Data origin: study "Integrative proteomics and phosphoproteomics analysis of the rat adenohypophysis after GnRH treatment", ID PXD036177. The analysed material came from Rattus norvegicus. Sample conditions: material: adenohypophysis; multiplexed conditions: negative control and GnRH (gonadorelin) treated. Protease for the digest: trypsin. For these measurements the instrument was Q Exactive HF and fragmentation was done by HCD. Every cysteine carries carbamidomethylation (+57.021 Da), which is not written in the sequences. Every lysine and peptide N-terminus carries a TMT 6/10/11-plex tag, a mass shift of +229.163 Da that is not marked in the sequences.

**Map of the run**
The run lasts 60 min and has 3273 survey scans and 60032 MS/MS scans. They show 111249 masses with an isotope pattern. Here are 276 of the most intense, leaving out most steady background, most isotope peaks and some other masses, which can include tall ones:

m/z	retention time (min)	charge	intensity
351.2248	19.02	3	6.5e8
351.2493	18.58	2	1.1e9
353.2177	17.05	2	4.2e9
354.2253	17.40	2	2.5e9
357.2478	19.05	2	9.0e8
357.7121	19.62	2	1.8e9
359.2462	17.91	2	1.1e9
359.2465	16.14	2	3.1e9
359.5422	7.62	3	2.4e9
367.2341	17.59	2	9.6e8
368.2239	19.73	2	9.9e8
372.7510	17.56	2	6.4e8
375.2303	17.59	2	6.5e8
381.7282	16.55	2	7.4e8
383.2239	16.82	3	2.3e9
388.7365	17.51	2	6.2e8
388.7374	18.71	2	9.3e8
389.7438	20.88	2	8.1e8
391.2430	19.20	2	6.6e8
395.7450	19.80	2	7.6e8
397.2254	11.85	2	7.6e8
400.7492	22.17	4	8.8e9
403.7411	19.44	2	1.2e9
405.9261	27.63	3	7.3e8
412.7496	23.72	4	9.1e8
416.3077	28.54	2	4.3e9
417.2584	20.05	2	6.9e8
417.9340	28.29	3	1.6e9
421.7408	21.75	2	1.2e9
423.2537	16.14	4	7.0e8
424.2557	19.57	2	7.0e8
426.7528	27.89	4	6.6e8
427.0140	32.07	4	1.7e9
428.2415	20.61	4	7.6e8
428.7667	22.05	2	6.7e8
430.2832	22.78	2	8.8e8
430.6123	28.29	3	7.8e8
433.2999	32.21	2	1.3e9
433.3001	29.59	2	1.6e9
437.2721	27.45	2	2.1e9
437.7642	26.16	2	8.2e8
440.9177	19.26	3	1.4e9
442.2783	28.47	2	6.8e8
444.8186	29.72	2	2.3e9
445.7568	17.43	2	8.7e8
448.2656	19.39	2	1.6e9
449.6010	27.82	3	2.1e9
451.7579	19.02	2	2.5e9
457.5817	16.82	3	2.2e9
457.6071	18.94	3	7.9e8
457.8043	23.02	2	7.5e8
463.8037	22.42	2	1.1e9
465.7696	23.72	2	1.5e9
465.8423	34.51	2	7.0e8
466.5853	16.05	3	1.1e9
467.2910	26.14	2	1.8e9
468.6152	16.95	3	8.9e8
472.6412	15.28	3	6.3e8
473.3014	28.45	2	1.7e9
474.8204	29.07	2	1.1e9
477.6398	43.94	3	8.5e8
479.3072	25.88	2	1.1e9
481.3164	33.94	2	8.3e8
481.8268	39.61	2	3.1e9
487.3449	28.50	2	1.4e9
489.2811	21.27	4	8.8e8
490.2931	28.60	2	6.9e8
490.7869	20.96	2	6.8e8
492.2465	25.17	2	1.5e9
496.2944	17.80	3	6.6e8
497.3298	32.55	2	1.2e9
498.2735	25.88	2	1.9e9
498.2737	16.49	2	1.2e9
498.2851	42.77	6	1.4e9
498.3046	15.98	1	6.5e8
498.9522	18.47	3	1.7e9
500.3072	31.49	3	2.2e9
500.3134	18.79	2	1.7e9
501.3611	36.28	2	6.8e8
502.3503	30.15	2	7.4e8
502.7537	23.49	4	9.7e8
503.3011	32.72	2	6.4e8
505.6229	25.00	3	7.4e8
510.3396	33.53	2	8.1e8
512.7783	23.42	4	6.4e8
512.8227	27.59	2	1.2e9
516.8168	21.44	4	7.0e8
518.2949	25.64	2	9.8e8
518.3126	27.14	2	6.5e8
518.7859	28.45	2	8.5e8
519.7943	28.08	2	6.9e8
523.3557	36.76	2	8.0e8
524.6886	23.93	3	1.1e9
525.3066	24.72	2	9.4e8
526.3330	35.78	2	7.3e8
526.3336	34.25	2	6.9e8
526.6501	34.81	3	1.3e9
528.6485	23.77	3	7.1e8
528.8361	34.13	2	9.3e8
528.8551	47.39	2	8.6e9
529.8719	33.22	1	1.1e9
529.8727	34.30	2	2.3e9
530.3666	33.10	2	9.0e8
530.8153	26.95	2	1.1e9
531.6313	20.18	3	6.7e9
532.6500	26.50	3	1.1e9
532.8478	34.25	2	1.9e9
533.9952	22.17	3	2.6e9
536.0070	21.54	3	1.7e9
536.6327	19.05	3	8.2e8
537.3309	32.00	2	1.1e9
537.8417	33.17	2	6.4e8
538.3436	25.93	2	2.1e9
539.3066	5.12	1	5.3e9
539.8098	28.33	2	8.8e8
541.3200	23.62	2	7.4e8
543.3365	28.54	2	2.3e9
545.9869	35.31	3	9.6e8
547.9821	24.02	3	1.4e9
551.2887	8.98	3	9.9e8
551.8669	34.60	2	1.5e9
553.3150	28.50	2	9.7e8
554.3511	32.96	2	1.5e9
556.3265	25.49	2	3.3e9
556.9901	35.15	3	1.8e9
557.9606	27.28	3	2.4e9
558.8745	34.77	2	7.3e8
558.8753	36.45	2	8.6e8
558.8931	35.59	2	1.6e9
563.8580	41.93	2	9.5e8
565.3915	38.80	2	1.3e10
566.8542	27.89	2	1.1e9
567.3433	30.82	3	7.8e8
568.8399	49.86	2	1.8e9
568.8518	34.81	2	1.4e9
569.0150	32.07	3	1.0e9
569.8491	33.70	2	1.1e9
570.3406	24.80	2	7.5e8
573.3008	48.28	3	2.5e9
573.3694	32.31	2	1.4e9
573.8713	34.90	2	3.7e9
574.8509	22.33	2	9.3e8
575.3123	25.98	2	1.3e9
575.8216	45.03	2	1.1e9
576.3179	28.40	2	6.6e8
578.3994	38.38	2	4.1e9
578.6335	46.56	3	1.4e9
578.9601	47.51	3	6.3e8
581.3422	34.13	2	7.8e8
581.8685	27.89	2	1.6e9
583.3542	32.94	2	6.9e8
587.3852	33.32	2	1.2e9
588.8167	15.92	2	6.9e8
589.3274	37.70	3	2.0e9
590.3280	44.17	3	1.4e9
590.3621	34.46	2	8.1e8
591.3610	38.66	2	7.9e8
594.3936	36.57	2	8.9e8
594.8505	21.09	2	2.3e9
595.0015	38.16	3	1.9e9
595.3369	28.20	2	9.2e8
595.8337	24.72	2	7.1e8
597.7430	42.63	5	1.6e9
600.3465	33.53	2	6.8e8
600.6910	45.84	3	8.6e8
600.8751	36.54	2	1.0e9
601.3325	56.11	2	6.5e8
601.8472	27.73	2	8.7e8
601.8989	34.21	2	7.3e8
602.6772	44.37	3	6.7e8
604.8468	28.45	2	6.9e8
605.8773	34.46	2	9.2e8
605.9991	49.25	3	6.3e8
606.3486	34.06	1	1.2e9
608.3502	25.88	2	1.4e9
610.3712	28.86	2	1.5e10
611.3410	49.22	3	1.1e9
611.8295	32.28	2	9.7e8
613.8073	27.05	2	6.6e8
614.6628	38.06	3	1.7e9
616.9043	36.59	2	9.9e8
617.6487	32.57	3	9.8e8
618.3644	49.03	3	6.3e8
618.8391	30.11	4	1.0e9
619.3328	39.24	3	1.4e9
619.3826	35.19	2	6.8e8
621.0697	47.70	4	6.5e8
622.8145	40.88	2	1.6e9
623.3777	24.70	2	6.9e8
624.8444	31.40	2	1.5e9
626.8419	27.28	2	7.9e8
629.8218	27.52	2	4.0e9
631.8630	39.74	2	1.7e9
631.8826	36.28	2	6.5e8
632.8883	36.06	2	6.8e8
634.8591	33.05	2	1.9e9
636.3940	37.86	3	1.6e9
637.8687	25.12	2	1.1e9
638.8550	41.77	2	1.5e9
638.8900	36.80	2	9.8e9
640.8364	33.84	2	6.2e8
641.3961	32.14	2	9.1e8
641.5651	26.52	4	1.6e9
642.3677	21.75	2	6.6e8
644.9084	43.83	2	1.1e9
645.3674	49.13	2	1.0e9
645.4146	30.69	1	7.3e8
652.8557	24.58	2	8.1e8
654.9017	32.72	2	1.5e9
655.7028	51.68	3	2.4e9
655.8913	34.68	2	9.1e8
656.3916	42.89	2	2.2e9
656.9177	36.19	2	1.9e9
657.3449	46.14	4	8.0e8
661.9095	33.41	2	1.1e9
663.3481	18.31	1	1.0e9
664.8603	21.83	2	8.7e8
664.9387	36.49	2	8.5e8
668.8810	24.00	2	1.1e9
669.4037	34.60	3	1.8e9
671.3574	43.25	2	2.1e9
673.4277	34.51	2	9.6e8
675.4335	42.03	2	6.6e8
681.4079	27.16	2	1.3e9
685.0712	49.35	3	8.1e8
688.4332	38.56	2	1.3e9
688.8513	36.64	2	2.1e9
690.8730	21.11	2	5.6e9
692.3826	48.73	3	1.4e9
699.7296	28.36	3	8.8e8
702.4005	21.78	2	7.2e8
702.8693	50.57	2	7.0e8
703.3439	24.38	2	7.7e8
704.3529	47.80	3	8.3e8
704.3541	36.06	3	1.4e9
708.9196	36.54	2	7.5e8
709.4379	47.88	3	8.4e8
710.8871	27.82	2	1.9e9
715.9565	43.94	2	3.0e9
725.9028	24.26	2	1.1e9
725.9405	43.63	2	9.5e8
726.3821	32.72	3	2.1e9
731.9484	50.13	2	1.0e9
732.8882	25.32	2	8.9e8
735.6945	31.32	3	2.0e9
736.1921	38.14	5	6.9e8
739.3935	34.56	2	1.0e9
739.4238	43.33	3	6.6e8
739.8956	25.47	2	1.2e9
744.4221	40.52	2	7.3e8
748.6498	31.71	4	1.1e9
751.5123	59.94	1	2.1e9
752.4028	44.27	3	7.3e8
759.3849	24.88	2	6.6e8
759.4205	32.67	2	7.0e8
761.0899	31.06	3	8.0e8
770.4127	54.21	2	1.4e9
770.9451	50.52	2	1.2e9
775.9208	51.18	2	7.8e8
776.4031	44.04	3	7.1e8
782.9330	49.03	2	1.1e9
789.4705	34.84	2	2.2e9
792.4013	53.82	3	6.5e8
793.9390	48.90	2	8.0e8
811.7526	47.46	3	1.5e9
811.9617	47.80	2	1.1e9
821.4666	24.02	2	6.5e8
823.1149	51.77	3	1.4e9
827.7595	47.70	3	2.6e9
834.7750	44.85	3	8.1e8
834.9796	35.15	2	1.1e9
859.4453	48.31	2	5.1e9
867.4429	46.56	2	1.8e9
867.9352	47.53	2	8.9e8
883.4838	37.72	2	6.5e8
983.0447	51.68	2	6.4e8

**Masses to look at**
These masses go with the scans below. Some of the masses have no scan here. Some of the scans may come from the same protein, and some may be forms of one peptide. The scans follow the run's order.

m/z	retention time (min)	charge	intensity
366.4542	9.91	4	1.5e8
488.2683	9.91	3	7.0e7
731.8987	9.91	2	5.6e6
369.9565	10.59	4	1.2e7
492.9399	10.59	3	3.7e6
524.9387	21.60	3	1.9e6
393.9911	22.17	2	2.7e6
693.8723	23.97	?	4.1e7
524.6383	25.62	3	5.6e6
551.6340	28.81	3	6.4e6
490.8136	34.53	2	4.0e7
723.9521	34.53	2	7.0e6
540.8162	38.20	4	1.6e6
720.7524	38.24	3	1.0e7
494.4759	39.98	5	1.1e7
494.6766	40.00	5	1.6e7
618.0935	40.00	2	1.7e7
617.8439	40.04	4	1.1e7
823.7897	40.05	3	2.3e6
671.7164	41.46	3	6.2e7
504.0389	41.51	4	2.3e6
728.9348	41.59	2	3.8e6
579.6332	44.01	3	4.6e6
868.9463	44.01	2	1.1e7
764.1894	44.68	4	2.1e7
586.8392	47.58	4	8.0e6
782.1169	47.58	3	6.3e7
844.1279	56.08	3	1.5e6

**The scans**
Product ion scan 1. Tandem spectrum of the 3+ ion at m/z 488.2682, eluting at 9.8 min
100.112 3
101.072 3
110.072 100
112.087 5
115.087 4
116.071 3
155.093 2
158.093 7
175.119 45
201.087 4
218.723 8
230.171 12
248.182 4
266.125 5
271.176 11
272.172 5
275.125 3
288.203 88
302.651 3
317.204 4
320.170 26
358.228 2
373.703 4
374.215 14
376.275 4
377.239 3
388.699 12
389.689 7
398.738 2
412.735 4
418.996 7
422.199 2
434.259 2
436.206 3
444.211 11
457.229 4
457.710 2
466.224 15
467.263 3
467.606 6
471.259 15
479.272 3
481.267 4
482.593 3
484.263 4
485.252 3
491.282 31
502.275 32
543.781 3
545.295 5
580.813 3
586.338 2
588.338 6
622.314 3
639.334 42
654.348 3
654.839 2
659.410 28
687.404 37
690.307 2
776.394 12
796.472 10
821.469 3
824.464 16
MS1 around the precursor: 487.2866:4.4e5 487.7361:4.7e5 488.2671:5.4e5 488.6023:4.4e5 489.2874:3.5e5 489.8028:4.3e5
Peptide candidates: {"FGGPVHHQAQR": "near certain"}
From: ELAV-like protein 1 (Elavl1, B5DF91)
Assignments:
- y(1), 175.119
- y(3), 374.215
- y(4), 502.275
- y(5), 639.334
- y(5)++, 320.170
- y(6), 776.394
- y(6)++, 388.699
- y(10)++, 543.781
- b(1), 377.239
- b(2), 434.259
- b(3), 491.282
- b(4), 588.338
- b(5), 687.404
- b(6), 824.464
- b(6)++, 412.735
- b(7)++, 481.267
- b(8)++, 545.295
- b(9)++, 580.813
- y(1)-NH3, 158.093
- y(4)-H2O, 484.263
- y(4)-NH3, 485.252
- a(5), 659.410
- a(6), 796.472
- precursor-NH3+++, 482.593
- int. HQ, 266.125
- int. HH, 275.125
- immonium Q, 101.072
- immonium H, 110.072
- immonium R-NH3, 112.087
- cleaved tag, 230.171

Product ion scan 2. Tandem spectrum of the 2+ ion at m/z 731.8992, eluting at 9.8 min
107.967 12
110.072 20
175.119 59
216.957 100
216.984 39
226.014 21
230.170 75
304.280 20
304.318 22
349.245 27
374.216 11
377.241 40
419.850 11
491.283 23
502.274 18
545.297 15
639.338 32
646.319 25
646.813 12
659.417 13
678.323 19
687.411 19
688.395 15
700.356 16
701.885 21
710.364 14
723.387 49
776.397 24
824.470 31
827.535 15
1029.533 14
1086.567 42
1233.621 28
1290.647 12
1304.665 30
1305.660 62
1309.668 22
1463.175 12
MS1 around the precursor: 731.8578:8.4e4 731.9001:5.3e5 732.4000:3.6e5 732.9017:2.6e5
Same neutral mass as scan 1, in a different charge state and at about the same time. Shared peaks include scan 1's b(5), b(6), b(8)++, y(1), y(3), y(4), y(5) and y(6).
Peptide candidates: {"FGGPVHHQAQR": "near certain"}
From: ELAV-like protein 1 (Elavl1, B5DF91)
Assignments:
- y(1), 175.119
- y(3), 374.216
- y(4), 502.274
- y(5), 639.338
- y(6), 776.397
- y(9), 1029.533
- y(10), 1086.567
- b(1), 377.241
- b(3), 491.283
- b(5), 687.411
- b(6), 824.470
- b(8)++, 545.297
- a(1), 349.245
- a(5), 659.417
- precursor-NH3++, 723.387
- immonium H, 110.072
- cleaved tag, 230.170

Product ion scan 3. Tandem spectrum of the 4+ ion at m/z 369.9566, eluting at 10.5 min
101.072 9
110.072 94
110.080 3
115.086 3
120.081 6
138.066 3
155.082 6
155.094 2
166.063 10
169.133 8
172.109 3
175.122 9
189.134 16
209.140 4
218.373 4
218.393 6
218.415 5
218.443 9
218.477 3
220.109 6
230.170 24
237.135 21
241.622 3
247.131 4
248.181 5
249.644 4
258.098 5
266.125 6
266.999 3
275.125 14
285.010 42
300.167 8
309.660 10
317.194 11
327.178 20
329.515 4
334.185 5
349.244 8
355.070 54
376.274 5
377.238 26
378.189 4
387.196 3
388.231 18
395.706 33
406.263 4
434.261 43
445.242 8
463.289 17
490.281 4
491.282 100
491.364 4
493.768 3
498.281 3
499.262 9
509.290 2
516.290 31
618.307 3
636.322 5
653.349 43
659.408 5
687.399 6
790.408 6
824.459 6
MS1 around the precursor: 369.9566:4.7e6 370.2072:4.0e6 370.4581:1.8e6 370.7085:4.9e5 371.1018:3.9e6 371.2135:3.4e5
Compared with scan 2, this peptide measures about 14.01 Da heavier. Recurring here: scan 2's b(1), b(3), b(5) and b(6). Shifted by that mass: that scan's y(1) to 189.134, y(3) to 388.231, y(4) to 516.290, y(5) to 653.349, y(6) to 790.408.
Peptide candidates: {"FGGPVHHQAQR(me)": "very likely"}
From: ELAV-like protein 1 (Elavl1, B5DF91)
Assignments:
- y(1), 189.134
- y(2), 317.194
- y(3), 388.231
- y(4), 516.290
- y(5), 653.349
- y(5)++, 327.178
- y(6), 790.408
- y(6)++, 395.706
- y(7)++, 445.242
- y(8)++, 493.768
- y(8)+++, 329.515
- b(1), 377.238
- b(2), 434.261
- b(3), 491.282
- b(5), 687.399
- b(6), 824.459
- y(1)-NH3, 172.109
- y(2)-NH3, 300.167
- y(4)-H2O, 498.281
- y(4)-NH3, 499.262
- y(5)-NH3, 636.322
- y(6)-NH3++, 387.196
- a(1), 349.244
- a(2), 406.263
- a(3), 463.289
- a(5), 659.408
- int. GP, 155.082
- int. VH-CO, 209.140
- int. VH, 237.135
- int. HH-CO, 247.131
- int. HQ, 266.125
- int. HH, 275.125
- int. PVH, 334.185
- immonium Q, 101.072
- immonium H, 110.072
- immonium F, 120.081
- cleaved tag, 230.170

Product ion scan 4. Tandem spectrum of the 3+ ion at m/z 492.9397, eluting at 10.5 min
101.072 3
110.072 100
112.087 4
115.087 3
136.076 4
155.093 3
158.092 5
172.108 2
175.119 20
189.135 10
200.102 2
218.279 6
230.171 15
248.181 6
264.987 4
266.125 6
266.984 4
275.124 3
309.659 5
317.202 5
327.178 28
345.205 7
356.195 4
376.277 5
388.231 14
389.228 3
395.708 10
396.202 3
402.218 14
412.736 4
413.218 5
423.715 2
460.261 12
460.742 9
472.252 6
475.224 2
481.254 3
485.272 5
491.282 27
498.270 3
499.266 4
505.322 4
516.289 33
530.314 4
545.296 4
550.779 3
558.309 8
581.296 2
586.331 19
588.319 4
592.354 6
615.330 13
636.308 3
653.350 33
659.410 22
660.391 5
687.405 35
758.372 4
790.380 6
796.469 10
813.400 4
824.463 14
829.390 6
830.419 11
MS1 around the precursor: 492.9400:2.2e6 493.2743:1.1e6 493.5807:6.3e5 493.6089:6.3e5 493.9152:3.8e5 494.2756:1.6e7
The same neutral mass as scan 3, in a different charge state and at about the same time. Recurring here: that scan's b(5), b(6), y(1), y(3), y(4), y(5), y(5)++ and y(6)++.
Peptide candidates: {"FGGPVHHQAQR(me)": "very likely"}
From: ELAV-like protein 1 (Elavl1, B5DF91)
Assignments:
- y(1), 189.135
- y(3), 388.231
- y(4), 516.289
- y(5), 653.350
- y(5)++, 327.178
- y(6)++, 395.708
- b(3), 491.282
- b(5), 687.405
- b(6), 824.463
- b(6)++, 412.736
- b(8)++, 545.296
- y(1)-NH3, 172.108
- y(4)-NH3, 499.266
- a(5), 659.410
- a(6), 796.469
- int. QA, 200.102
- int. HQ, 266.125
- int. HH, 275.124
- immonium Q, 101.072
- immonium H, 110.072
- cleaved tag, 230.171

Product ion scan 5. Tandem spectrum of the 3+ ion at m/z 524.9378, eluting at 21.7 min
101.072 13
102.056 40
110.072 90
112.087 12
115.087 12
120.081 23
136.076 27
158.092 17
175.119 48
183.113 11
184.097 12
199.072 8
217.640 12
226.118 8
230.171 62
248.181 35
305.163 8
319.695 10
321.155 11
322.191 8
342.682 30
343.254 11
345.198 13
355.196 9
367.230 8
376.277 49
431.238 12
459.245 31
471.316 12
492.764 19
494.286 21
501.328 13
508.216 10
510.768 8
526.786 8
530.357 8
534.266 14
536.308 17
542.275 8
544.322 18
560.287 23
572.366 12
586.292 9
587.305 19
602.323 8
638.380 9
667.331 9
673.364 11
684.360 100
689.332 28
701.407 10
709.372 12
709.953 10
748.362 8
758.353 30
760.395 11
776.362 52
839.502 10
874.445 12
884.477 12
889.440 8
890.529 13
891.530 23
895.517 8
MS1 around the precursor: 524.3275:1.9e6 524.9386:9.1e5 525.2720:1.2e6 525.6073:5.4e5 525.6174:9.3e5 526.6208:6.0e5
Peptide candidates: {"N(deam)NTESLPQHFR": "near certain"}
From: LIM domain and actin-binding protein 1 (Lima1, F1LR10)
Assignments:
- y(1), 175.119
- y(2), 322.191
- y(4), 587.305
- y(5), 684.360
- y(5)++, 342.682
- y(7), 884.477
- b(1), 345.198
- b(2), 459.245
- b(3), 560.287
- b(4), 689.332
- b(5), 776.362
- b(6), 889.440
- y(1)-NH3, 158.092
- y(2)-NH3, 305.163
- y(5)-NH3, 667.331
- b(3)-H2O, 542.275
- b(5)-H2O, 758.353
- int. PQ, 226.118
- immonium Q, 101.072
- immonium E, 102.056
- immonium H, 110.072
- immonium R-NH3, 112.087
- immonium F, 120.081
- cleaved tag, 230.171

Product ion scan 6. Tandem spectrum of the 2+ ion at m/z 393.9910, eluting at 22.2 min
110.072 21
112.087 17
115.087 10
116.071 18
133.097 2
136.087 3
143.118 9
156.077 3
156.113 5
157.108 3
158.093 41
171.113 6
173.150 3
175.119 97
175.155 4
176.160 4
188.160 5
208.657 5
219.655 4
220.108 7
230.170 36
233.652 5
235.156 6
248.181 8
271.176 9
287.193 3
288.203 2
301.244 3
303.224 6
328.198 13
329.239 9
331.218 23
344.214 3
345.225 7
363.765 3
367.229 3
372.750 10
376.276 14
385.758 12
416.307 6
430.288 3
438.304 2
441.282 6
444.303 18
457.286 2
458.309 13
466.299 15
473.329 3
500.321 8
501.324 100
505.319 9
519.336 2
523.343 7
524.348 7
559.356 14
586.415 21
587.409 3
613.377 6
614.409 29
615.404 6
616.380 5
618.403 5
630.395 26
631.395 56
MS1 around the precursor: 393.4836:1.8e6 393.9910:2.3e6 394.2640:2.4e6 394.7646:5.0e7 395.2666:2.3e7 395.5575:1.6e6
Peptide candidates: no reliable match

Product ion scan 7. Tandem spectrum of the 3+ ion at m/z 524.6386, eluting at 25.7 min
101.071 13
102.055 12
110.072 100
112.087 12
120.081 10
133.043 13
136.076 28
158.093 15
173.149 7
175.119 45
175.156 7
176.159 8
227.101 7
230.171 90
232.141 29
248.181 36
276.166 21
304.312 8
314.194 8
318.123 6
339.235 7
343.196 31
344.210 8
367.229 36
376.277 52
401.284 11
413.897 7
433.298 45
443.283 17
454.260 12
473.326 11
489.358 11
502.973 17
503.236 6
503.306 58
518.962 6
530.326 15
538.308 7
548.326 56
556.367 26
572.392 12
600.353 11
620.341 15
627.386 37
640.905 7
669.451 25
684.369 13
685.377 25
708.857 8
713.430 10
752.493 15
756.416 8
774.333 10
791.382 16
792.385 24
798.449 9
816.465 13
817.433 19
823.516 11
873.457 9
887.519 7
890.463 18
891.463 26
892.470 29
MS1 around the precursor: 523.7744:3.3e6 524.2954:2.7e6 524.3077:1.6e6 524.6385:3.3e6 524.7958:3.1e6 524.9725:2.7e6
Peptide candidates: {"NVILM(ox)AHDGK": "near certain"}
From: WD repeat-containing protein 7 (Wdr7, Q9ERH3)
Assignments:
- y(1), 376.277
- y(2), 433.298
- y(3), 548.326
- y(4)++, 343.196
- y(5), 756.416
- b(1), 344.210
- b(2), 443.283
- b(3), 556.367
- b(4), 669.451
- b(6), 887.519
- b(5)-CH4SO, 752.493
- precursor-CH4SO+++, 503.306
- precursor-NH3+++, 518.962
- immonium H, 110.072
- cleaved tag, 230.171

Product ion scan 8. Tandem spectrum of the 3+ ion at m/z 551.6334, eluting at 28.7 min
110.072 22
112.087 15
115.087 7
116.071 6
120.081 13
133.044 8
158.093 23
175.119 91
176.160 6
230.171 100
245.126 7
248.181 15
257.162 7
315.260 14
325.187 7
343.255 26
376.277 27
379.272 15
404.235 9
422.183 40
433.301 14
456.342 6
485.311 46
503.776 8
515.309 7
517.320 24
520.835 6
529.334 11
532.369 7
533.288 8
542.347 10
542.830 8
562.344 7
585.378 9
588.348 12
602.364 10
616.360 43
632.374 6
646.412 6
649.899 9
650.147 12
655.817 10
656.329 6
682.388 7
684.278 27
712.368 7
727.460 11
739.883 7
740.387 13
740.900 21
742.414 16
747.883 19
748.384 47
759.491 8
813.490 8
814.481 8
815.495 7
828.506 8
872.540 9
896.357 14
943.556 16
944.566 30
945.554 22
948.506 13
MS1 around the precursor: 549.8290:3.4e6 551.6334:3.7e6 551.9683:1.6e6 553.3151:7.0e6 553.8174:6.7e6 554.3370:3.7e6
Peptide candidates: {"LGKPDFDCSR": "near certain"}
From: FAD-linked sulfhydryl oxidase ALR (Gfer, Q63042)
Assignments:
- y(1), 175.119
- y(3), 422.183
- y(5), 684.278
- y(7), 896.357
- y(9)++, 655.817
- b(1), 343.255
- b(3)++, 379.272
- b(5)++, 485.311
- b(7)++, 616.360
- b(9)++, 739.883
- y(1)-NH3, 158.093
- y(2)-NH3, 245.126
- a(1), 315.260
- immonium R-NH3, 112.087
- immonium F, 120.081
- immonium C(cam), 133.044
- cleaved tag, 230.171

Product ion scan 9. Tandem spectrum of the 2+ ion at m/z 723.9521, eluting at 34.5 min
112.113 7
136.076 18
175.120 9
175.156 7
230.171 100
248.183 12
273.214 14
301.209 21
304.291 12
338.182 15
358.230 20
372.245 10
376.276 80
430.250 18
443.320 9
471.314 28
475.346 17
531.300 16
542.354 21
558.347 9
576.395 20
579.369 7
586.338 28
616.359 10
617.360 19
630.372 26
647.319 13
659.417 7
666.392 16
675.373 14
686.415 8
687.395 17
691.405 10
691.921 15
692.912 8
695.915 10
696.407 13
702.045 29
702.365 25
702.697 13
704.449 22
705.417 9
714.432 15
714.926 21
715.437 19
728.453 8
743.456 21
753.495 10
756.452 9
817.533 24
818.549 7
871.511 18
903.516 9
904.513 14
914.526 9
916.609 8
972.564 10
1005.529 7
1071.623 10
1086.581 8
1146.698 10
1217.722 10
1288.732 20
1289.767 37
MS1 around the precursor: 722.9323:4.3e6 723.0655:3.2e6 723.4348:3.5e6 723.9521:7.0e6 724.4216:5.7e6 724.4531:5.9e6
Peptide candidates: {"AETVIQTVK": "near certain"}
From: DOP1 leucine zipper like protein A (Dop1a, D4A0Y2)
Assignments:
- y(1), 376.276
- y(2), 475.346
- y(3), 576.395
- y(4), 704.449
- y(5), 817.533
- y(6), 916.609
- y(8), 1146.698
- b(1), 301.209
- b(2), 430.250
- b(3), 531.300
- b(4), 630.372
- b(5), 743.456
- b(6), 871.511
- b(7), 972.564
- b(8), 1071.623
- a(1), 273.214
- precursor-NH3++, 715.437
- cleaved tag, 230.171

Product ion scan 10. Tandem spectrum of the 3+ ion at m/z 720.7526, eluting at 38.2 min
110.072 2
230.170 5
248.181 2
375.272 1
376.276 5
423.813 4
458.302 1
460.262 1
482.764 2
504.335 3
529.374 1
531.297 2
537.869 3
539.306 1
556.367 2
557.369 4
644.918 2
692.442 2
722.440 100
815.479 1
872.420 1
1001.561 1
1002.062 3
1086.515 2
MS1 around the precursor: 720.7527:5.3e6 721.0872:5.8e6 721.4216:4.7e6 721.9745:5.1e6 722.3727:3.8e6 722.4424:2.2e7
Peptide candidates: {"TEAPEDVDLDLKK": "very likely"}
From: LIM domain and actin-binding protein 1 (Lima1, F1LR10)
Assignments:
- y(1), 376.276
- y(3)++, 423.813
- y(5)++, 537.869
- y(7)++, 644.918
- y(10)++, 815.479
- b(2), 460.262
- b(3), 531.297
- b(6), 872.420
- b(8), 1086.515
- cleaved tag, 230.170

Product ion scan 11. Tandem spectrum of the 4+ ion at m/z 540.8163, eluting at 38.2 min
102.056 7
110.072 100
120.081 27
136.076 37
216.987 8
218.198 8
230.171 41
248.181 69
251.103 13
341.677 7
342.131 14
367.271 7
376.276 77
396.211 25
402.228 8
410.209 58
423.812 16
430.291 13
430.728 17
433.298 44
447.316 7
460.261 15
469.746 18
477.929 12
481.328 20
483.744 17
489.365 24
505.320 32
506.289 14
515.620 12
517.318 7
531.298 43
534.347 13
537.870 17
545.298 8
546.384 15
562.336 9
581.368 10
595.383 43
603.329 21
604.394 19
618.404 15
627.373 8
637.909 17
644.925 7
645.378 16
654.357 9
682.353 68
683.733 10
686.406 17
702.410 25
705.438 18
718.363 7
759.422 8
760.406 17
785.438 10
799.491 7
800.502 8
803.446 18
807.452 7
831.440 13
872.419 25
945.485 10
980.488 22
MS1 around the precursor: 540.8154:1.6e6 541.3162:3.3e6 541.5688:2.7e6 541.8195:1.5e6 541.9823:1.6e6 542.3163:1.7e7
Same neutral mass as scan 10, in a different charge state and at about the same time. Recurring here: that scan's b(2), b(3), b(6), y(1), y(3)++ and y(5)++.
Peptide candidates: {"TEAPEDVDLDLKK": "near certain"}
From: LIM domain and actin-binding protein 1 (Lima1, F1LR10)
Assignments:
- y(1), 376.276
- y(2)++, 367.271
- y(3)++, 423.812
- y(4)++, 481.328
- y(5)++, 537.870
- y(6)++, 595.383
- b(2), 460.261
- b(3), 531.298
- b(6), 872.419
- int. PED, 342.131
- immonium E, 102.056
- cleaved tag, 230.171

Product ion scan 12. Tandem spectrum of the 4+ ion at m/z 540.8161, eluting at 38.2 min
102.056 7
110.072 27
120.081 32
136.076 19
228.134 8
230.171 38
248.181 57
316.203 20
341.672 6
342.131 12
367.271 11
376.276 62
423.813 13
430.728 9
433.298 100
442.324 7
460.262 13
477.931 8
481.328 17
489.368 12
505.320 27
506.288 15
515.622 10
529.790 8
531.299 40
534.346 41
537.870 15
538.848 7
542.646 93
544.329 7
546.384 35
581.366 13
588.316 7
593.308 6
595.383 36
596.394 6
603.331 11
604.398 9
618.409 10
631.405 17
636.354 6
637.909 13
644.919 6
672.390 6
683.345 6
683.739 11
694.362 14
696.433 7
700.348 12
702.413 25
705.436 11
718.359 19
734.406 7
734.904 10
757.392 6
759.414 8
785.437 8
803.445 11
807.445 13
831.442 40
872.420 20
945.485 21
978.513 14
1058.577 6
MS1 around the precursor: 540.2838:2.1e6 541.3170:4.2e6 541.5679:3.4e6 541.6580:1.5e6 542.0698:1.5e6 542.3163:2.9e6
The same neutral mass as scan 10, in a different charge state and at about the same time. Recurring here: scan 10's b(2), b(3), b(6), y(1), y(3)++, y(5)++ and y(7)++.
Peptide candidates: {"TEAPEDVDLDLKK": "near certain"}
From: LIM domain and actin-binding protein 1 (Lima1, F1LR10)
Assignments:
- y(1), 376.276
- y(2)++, 367.271
- y(3)++, 423.813
- y(4)++, 481.328
- y(5)++, 537.870
- y(6)++, 595.383
- y(7)++, 644.919
- b(2), 460.262
- b(3), 531.299
- b(5), 757.392
- b(6), 872.420
- int. PED, 342.131
- immonium E, 102.056
- cleaved tag, 230.171

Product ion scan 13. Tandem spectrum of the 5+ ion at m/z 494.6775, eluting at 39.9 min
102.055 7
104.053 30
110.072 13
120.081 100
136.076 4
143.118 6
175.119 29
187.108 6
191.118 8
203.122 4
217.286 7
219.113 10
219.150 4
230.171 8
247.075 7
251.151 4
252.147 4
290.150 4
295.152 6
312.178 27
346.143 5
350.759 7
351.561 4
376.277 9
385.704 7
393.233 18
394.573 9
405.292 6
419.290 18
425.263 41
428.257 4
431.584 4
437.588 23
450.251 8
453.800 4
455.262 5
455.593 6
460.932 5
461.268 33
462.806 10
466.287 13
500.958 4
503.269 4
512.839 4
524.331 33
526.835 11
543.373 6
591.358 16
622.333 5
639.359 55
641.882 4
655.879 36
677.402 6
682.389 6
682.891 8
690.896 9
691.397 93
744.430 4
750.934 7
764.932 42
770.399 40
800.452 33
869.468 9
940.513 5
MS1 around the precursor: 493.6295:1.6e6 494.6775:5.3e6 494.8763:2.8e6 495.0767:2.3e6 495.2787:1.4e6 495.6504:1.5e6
Peptide candidates: {"KIHSQEEAFAVMDVLHR as its M+1 isotope": "near certain"}
From: Pyridoxal kinase (Pdxk, O35331)
Assignments:
- y(1), 175.119
- y(2), 312.178
- y(3), 425.263
- y(4), 524.331
- y(5), 639.359
- y(6), 770.399
- y(6)++, 385.704
- y(7), 869.468
- y(8), 940.513
- b(2)++, 350.759
- b(3)++, 419.290
- b(4)++, 462.806
- b(5)++, 526.835
- b(5)+++, 351.561
- b(6)++, 591.358
- b(6)+++, 394.573
- b(7)++, 655.879
- b(7)+++, 437.588
- b(8)++, 691.397
- b(8)+++, 461.268
- b(9)++, 764.932
- b(10)++, 800.452
- y(2)-NH3, 295.152
- y(5)-NH3, 622.333
- b(4)-H2O++, 453.800
- b(8)-H2O++, 682.389
- int. AF-CO, 191.118
- int. AF, 219.113
- int. MD, 247.075
- int. IH, 251.151
- int. AFA, 290.150
- int. VMD, 346.143
- immonium E, 102.055
- immonium M, 104.053
- immonium H, 110.072
- immonium F, 120.081
- cleaved tag, 230.171
- b(8)-H2O++ isotope, 682.891

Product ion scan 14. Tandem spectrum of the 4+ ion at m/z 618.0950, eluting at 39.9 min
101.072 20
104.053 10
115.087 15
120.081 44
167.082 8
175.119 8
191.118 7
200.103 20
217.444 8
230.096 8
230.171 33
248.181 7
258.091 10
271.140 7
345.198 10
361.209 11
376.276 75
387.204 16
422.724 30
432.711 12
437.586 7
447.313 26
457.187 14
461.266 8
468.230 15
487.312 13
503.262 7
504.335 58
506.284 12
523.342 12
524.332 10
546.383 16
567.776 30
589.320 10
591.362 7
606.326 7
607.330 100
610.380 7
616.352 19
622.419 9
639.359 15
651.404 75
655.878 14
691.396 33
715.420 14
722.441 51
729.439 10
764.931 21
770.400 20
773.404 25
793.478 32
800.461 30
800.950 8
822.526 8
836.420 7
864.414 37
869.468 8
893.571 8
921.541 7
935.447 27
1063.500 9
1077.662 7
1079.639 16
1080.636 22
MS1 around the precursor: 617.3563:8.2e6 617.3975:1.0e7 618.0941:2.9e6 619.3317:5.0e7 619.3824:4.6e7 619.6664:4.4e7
Peptide candidates: {"KIHSQEEAFAVMDVLHR as its M+1 isotope": "near certain"}
From: Pyridoxal kinase (Pdxk, O35331)
Assignments:
- y(1), 175.119
- y(4), 524.332
- y(5), 639.359
- y(6), 770.400
- y(7), 869.468
- b(6)++, 591.362
- b(7)++, 655.878
- b(7)+++, 437.586
- b(8)++, 691.396
- b(8)+++, 461.266
- b(9)++, 764.931
- immonium Q, 101.072
- immonium M, 104.053
- immonium F, 120.081
- cleaved tag, 230.171

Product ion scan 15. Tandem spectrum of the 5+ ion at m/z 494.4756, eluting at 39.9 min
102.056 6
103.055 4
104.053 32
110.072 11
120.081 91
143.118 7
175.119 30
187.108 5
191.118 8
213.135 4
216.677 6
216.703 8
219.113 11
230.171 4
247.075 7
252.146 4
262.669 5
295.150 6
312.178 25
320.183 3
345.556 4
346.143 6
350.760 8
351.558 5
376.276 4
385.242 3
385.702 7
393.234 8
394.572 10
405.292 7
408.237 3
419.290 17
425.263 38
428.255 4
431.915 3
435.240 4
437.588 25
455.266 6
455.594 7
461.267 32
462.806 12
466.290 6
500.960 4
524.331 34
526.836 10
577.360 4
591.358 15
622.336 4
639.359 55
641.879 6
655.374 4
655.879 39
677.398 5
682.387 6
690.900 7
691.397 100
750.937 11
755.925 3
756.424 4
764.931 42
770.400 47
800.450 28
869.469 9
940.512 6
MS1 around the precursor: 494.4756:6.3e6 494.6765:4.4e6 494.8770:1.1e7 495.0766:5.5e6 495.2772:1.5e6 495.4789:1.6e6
Peptide candidates: {"KIHSQEEAFAVMDVLHR": "near certain"}
From: Pyridoxal kinase (Pdxk, O35331)
Assignments:
- y(1), 175.119
- y(2), 312.178
- y(3), 425.263
- y(3)++, 213.135
- y(4), 524.331
- y(4)++, 262.669
- y(5), 639.359
- y(5)++, 320.183
- y(6), 770.400
- y(6)++, 385.702
- y(7), 869.469
- y(7)++, 435.240
- y(8), 940.512
- b(2)++, 350.760
- b(3)++, 419.290
- b(4)++, 462.806
- b(5)++, 526.836
- b(5)+++, 351.558
- b(6)++, 591.358
- b(6)+++, 394.572
- b(7)++, 655.879
- b(7)+++, 437.588
- b(8)++, 691.397
- b(8)+++, 461.267
- b(9)++, 764.931
- b(10)++, 800.450
- y(2)-NH3, 295.150
- y(3)-NH3, 408.237
- y(5)-NH3, 622.336
- b(8)-H2O++, 682.387
- b(9)-H2O++, 755.925
- b(9)-NH3++, 756.424
- int. AF-CO, 191.118
- int. AF, 219.113
- int. MD, 247.075
- int. VMD, 346.143
- immonium E, 102.056
- immonium M, 104.053
- immonium H, 110.072
- immonium F, 120.081
- cleaved tag, 230.171

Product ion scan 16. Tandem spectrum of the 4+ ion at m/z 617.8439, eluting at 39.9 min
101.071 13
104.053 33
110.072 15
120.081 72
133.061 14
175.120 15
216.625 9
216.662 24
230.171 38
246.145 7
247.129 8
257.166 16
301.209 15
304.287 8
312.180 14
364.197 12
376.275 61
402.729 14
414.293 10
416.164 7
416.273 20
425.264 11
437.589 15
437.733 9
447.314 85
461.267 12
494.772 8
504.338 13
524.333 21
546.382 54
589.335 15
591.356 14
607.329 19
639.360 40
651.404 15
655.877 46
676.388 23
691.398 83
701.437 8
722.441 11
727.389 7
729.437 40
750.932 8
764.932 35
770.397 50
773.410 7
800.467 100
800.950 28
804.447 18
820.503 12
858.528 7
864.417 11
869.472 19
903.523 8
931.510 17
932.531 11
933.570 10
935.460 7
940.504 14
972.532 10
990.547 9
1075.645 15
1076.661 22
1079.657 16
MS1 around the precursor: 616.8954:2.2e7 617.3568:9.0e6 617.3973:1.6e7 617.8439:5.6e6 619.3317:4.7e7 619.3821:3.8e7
Same neutral mass as scan 15, in a different charge state and at about the same time. Recurring here: that scan's y(1), y(2), y(3), y(4), y(5), y(6), y(7) and y(8).
Peptide candidates: {"KIHSQEEAFAVMDVLHR": "near certain"}
From: Pyridoxal kinase (Pdxk, O35331)
Assignments:
- y(1), 175.120
- y(2), 312.180
- y(3), 425.264
- y(4), 524.333
- y(5), 639.360
- y(6), 770.397
- y(7), 869.472
- y(8), 940.504
- b(6)++, 591.356
- b(7)++, 655.877
- b(7)+++, 437.589
- b(8)++, 691.398
- b(8)+++, 461.267
- b(9)++, 764.932
- immonium Q, 101.071
- immonium M, 104.053
- immonium H, 110.072
- immonium F, 120.081
- cleaved tag, 230.171

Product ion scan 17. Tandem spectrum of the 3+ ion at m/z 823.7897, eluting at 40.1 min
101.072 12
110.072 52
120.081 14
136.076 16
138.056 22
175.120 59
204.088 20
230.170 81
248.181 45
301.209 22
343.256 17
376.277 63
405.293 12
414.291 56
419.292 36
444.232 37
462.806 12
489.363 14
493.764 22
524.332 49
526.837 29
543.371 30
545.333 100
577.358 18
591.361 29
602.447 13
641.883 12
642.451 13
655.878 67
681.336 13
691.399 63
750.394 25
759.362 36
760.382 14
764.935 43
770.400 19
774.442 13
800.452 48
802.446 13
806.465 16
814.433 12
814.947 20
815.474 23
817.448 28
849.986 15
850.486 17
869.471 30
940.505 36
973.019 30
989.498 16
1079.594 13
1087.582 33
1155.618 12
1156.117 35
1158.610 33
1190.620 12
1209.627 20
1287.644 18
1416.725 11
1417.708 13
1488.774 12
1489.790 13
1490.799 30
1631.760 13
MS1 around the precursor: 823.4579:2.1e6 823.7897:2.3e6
Peptide candidates: {"KIHSQEEAFAVMDVLHR as its M+1 isotope": "near certain"}
From: Pyridoxal kinase (Pdxk, O35331)
Assignments:
- y(1), 175.120
- y(4), 524.332
- y(6), 770.400
- y(7), 869.471
- y(8), 940.505
- y(9), 1087.582
- y(10), 1158.610
- y(11), 1287.644
- b(3)++, 419.292
- b(4)++, 462.806
- b(5)++, 526.837
- b(6)++, 591.361
- b(7)++, 655.878
- b(8)++, 691.399
- b(9)++, 764.935
- b(10)++, 800.452
- b(11)++, 849.986
- b(13)++, 973.019
- precursor-H2O+++, 817.448
- immonium Q, 101.072
- immonium H, 110.072
- immonium F, 120.081
- cleaved tag, 230.170
- b(11)++ isotope, 850.486

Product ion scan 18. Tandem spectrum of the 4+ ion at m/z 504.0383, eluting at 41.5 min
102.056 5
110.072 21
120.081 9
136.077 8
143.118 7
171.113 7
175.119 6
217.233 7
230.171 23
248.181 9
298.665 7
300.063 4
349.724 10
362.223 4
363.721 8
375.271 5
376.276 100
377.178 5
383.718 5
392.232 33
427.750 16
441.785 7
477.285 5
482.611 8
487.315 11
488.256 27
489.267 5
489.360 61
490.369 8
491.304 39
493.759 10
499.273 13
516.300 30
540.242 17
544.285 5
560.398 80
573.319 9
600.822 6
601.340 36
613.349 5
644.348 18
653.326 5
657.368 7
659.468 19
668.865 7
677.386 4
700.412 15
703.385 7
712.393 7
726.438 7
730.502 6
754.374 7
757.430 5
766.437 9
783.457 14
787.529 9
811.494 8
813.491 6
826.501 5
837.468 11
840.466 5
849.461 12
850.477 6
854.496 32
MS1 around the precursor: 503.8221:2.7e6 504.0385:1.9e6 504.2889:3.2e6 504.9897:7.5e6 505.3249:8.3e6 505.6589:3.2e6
Peptide candidates: {"EEIVLLTHGDSVDK": "near certain"}
From: GMP synthase [glutamine-hydrolyzing] (Gmps, Q4V7C6)
Assignments:
- y(1), 376.276
- y(2), 491.304
- y(6), 849.461
- y(7)++, 493.759
- y(8)++, 544.285
- y(9)++, 600.822
- y(10)++, 657.368
- b(2), 488.256
- b(3), 601.340
- b(4), 700.412
- b(5), 813.491
- b(10)++, 668.865
- b(11)++, 712.393
- b(11)-H2O++, 703.385
- immonium E, 102.056
- immonium H, 110.072
- cleaved tag, 230.171
Likely interfering peptide: DVEALTLYSDR [z=3] - y(1) 175.119, y(3) 377.178, y(4) 540.242, b(4) 644.348, y(5) 653.326, y(6) 754.374, b(5) 757.430

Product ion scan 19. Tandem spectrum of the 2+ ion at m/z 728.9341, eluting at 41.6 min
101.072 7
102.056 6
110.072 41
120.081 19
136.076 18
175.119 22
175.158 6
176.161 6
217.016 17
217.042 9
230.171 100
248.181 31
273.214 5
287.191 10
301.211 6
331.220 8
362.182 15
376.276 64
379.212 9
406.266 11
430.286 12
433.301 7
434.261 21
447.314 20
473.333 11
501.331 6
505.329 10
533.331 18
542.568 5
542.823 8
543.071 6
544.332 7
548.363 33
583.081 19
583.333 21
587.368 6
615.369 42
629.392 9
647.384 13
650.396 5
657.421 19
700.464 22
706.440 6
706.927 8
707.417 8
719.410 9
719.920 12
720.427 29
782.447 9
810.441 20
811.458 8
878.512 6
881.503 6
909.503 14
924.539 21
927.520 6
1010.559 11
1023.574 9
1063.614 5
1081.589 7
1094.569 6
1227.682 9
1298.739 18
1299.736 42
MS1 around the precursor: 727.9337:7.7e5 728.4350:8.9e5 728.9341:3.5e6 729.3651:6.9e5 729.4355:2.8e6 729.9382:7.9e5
Peptide candidates: {"GFVNYVTAK": "near certain"}
From: ELAV-like protein 1 (Elavl1, B5DF91)
Assignments:
- y(1), 376.276
- y(2), 447.314
- y(3), 548.363
- y(6), 924.539
- b(1), 287.191
- b(2), 434.261
- b(3), 533.331
- b(5), 810.441
- b(6), 909.503
- b(7), 1010.559
- b(8), 1081.589
- y(2)-NH3, 430.286
- a(2), 406.266
- a(3), 505.329
- a(5), 782.447
- precursor-H2O++, 719.920
- precursor-NH3++, 720.427
- immonium F, 120.081
- immonium Y, 136.076
- cleaved tag, 230.171

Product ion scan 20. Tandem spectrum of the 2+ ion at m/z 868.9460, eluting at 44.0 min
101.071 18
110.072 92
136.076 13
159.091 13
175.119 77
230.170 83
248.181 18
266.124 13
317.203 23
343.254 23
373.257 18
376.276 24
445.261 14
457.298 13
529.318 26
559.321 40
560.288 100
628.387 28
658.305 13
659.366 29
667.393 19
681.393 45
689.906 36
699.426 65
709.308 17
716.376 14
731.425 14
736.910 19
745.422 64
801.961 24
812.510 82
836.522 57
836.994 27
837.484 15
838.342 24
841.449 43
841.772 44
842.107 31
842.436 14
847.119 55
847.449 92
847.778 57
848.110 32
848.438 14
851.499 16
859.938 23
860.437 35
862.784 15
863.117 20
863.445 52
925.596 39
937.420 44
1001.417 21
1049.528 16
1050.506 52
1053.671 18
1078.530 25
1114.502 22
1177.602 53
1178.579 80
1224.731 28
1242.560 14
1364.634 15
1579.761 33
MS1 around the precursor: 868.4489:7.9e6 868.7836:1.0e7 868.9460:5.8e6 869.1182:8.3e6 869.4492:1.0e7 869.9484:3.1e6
Peptide candidates: {"SQDVGFWEGEVVR": "near certain"}
From: LIM domain and actin-binding protein 1 (Lima1, F1LR10)
Assignments:
- y(1), 175.119
- y(3), 373.257
- y(5), 559.321
- y(9), 1078.530
- y(10), 1177.602
- b(1), 317.203
- b(2), 445.261
- b(3), 560.288
- b(5), 716.376
- b(6), 863.445
- b(7), 1049.528
- b(8), 1178.579
- b(10), 1364.634
- precursor-H2O++, 859.938
- precursor-NH3++, 860.437
- immonium Q, 101.071
- immonium W, 159.091
- cleaved tag, 230.170

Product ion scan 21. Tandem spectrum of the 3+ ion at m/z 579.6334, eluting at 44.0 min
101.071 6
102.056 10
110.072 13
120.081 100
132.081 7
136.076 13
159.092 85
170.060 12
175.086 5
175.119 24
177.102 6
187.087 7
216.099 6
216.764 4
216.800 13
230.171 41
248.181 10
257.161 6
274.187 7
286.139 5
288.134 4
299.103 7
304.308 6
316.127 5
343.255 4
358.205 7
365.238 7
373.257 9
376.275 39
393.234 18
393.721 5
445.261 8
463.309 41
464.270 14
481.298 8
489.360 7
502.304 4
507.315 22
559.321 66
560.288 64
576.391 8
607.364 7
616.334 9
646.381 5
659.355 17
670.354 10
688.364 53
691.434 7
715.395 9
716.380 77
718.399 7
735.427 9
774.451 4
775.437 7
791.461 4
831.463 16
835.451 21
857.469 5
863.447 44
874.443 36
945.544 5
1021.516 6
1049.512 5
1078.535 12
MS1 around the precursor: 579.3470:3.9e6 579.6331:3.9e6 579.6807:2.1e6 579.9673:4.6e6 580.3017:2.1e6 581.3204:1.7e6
The same neutral mass as scan 20, at another charge and at about the same time. Shared peaks include that scan's b(2), b(3), b(5), b(6), y(1), y(3), y(5) and y(9).
Peptide candidates: {"SQDVGFWEGEVVR": "near certain"}
From: LIM domain and actin-binding protein 1 (Lima1, F1LR10)
Assignments:
- y(1), 175.119
- y(2), 274.187
- y(3), 373.257
- y(4), 502.304
- y(5), 559.321
- y(6), 688.364
- y(7), 874.443
- y(8), 1021.516
- y(9), 1078.535
- b(2), 445.261
- b(3), 560.288
- b(4), 659.355
- b(5), 716.380
- b(6), 863.447
- y(2)-NH3, 257.161
- y(6)-H2O, 670.354
- a(6), 835.451
- int. GEV, 286.139
- int. WE-CO, 288.134
- int. WE, 316.127
- immonium Q, 101.071
- immonium E, 102.056
- immonium F, 120.081
- immonium W, 159.092
- cleaved tag, 230.171

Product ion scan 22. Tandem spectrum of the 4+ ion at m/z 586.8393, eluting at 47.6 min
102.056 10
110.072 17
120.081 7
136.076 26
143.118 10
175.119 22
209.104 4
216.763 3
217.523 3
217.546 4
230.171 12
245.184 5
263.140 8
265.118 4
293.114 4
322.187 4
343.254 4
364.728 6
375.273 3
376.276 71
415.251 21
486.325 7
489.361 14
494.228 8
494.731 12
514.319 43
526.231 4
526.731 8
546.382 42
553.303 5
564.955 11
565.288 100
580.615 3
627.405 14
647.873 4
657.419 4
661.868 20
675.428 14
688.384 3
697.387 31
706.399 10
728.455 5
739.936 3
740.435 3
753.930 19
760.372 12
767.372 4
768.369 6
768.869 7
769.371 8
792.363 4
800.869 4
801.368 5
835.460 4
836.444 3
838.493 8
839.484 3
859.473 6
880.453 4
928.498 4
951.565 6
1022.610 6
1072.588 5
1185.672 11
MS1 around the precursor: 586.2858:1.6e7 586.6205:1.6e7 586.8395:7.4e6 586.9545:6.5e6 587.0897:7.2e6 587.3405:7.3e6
Peptide candidates: {"GQVLTSQELHALYEGLK": "near certain"}
From: Pyridoxal kinase (Pdxk, O35331)
Assignments:
- y(1), 376.276
- y(2), 489.361
- y(2)++, 245.184
- y(3), 546.382
- y(4), 675.428
- y(5), 838.493
- y(6), 951.565
- y(7), 1022.610
- y(13)++, 859.473
- b(2), 415.251
- b(3), 514.319
- b(4), 627.405
- b(5), 728.455
- b(8), 1072.588
- b(9), 1185.672
- b(10)++, 661.868
- b(11)++, 697.387
- b(12)++, 753.930
- b(13)++, 835.460
- b(15)++, 928.498
- y(4)-H2O, 657.419
- b(11)-H2O++, 688.384
- a(3), 486.325
- int. HA, 209.104
- int. YE-CO, 265.118
- int. YE, 293.114
- int. LHA, 322.187
- immonium E, 102.056
- immonium H, 110.072
- immonium Y, 136.076
- cleaved tag, 230.171

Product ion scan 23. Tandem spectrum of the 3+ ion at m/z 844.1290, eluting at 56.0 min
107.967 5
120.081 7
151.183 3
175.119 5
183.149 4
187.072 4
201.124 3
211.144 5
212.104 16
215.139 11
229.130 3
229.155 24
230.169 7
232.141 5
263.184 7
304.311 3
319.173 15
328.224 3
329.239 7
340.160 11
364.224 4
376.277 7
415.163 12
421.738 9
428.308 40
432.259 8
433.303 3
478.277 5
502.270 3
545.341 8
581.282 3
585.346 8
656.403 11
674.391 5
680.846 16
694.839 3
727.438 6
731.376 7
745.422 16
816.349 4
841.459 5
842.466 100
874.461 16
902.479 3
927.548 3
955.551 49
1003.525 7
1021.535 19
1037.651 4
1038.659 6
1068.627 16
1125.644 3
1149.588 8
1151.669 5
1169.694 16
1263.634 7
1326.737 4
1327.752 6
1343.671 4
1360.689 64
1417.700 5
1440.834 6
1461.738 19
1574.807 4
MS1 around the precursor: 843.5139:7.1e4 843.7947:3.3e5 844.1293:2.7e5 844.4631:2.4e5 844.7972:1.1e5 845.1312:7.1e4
Peptide candidates: {"VVPMADIITPNQFEAELLSGR as its M+1 isotope": "near certain"}
From: Pyridoxal kinase (Pdxk, O35331)
Assignments:
- y(1), 175.119
- y(2), 232.141
- y(3), 319.173
- y(4), 432.259
- y(5), 545.341
- y(6), 674.391
- y(7), 745.422
- y(8), 874.461
- y(9), 1021.535
- y(10), 1149.588
- y(11), 1263.634
- y(12), 1360.689
- y(12)++, 680.846
- y(13), 1461.738
- y(13)++, 731.376
- y(14), 1574.807
- b(1), 329.239
- b(2), 428.308
- b(4), 656.403
- b(5), 727.438
- b(6), 842.466
- b(7), 955.551
- b(8), 1068.627
- b(9), 1169.694
- y(9)-H2O, 1003.525
- y(9)-H2O++, 502.270
- y(12)-NH3, 1343.671
- b(9)-H2O, 1151.669
- int. AD, 187.072
- int. LS, 201.124
- int. PN, 212.104
- int. IT, 215.139
- int. IIT, 328.224
- int. PNQ, 340.160
- int. PMAD, 415.163
- immonium F, 120.081
- cleaved tag, 230.169

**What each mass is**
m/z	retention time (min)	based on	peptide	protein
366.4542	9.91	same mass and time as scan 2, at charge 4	FGGPVHHQAQR	Elavl1
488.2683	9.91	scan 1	FGGPVHHQAQR	Elavl1
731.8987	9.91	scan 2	FGGPVHHQAQR	Elavl1
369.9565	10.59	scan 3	FGGPVHHQAQR(me)	Elavl1
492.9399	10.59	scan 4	FGGPVHHQAQR(me)	Elavl1
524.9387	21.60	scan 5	N(deam)NTESLPQHFR	Lima1
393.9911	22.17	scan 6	not assigned	-
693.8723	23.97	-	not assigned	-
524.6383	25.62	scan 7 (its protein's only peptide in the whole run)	NVILM(ox)AHDGK	Wdr7 (rests on one peptide)
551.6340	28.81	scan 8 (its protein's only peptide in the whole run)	LGKPDFDCSR	Gfer (rests on one peptide)
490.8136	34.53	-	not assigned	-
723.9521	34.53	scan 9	AETVIQTVK	Dop1a
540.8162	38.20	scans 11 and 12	TEAPEDVDLDLKK	Lima1
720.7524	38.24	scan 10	TEAPEDVDLDLKK	Lima1
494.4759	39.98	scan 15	KIHSQEEAFAVMDVLHR	Pdxk
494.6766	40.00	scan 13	KIHSQEEAFAVMDVLHR as its M+1 isotope	Pdxk
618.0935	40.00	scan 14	KIHSQEEAFAVMDVLHR as its M+1 isotope	Pdxk
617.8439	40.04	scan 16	KIHSQEEAFAVMDVLHR	Pdxk
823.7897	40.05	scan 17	KIHSQEEAFAVMDVLHR as its M+1 isotope	Pdxk
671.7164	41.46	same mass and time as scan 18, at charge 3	EEIVLLTHGDSVDK	Gmps
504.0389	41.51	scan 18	EEIVLLTHGDSVDK	Gmps
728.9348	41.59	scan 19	GFVNYVTAK	Elavl1
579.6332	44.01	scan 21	SQDVGFWEGEVVR	Lima1
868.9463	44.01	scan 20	SQDVGFWEGEVVR	Lima1
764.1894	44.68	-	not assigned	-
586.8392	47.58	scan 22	GQVLTSQELHALYEGLK	Pdxk
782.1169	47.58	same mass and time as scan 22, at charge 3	GQVLTSQELHALYEGLK	Pdxk
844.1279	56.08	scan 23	VVPMADIITPNQFEAELLSGR as its M+1 isotope	Pdxk

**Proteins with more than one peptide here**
- Scans 1, 2, 3, 4 and 19: 2 peptides of ELAV-like protein 1 (Elavl1, B5DF91). These scans cover residues 64-72 and 207-217 of its 326 residues.
- Scans 5, 10, 11, 12, 20 and 21: 3 peptides of LIM domain and actin-binding protein 1 (Lima1, F1LR10). These scans cover residues 55-65, 564-576 and 722-734 of its 755 residues.
- Scans 13, 14, 15, 16, 17, 22 and 23: 3 peptides of Pyridoxal kinase (Pdxk, O35331). These scans cover residues 54-70 and 140-177 of its 312 residues.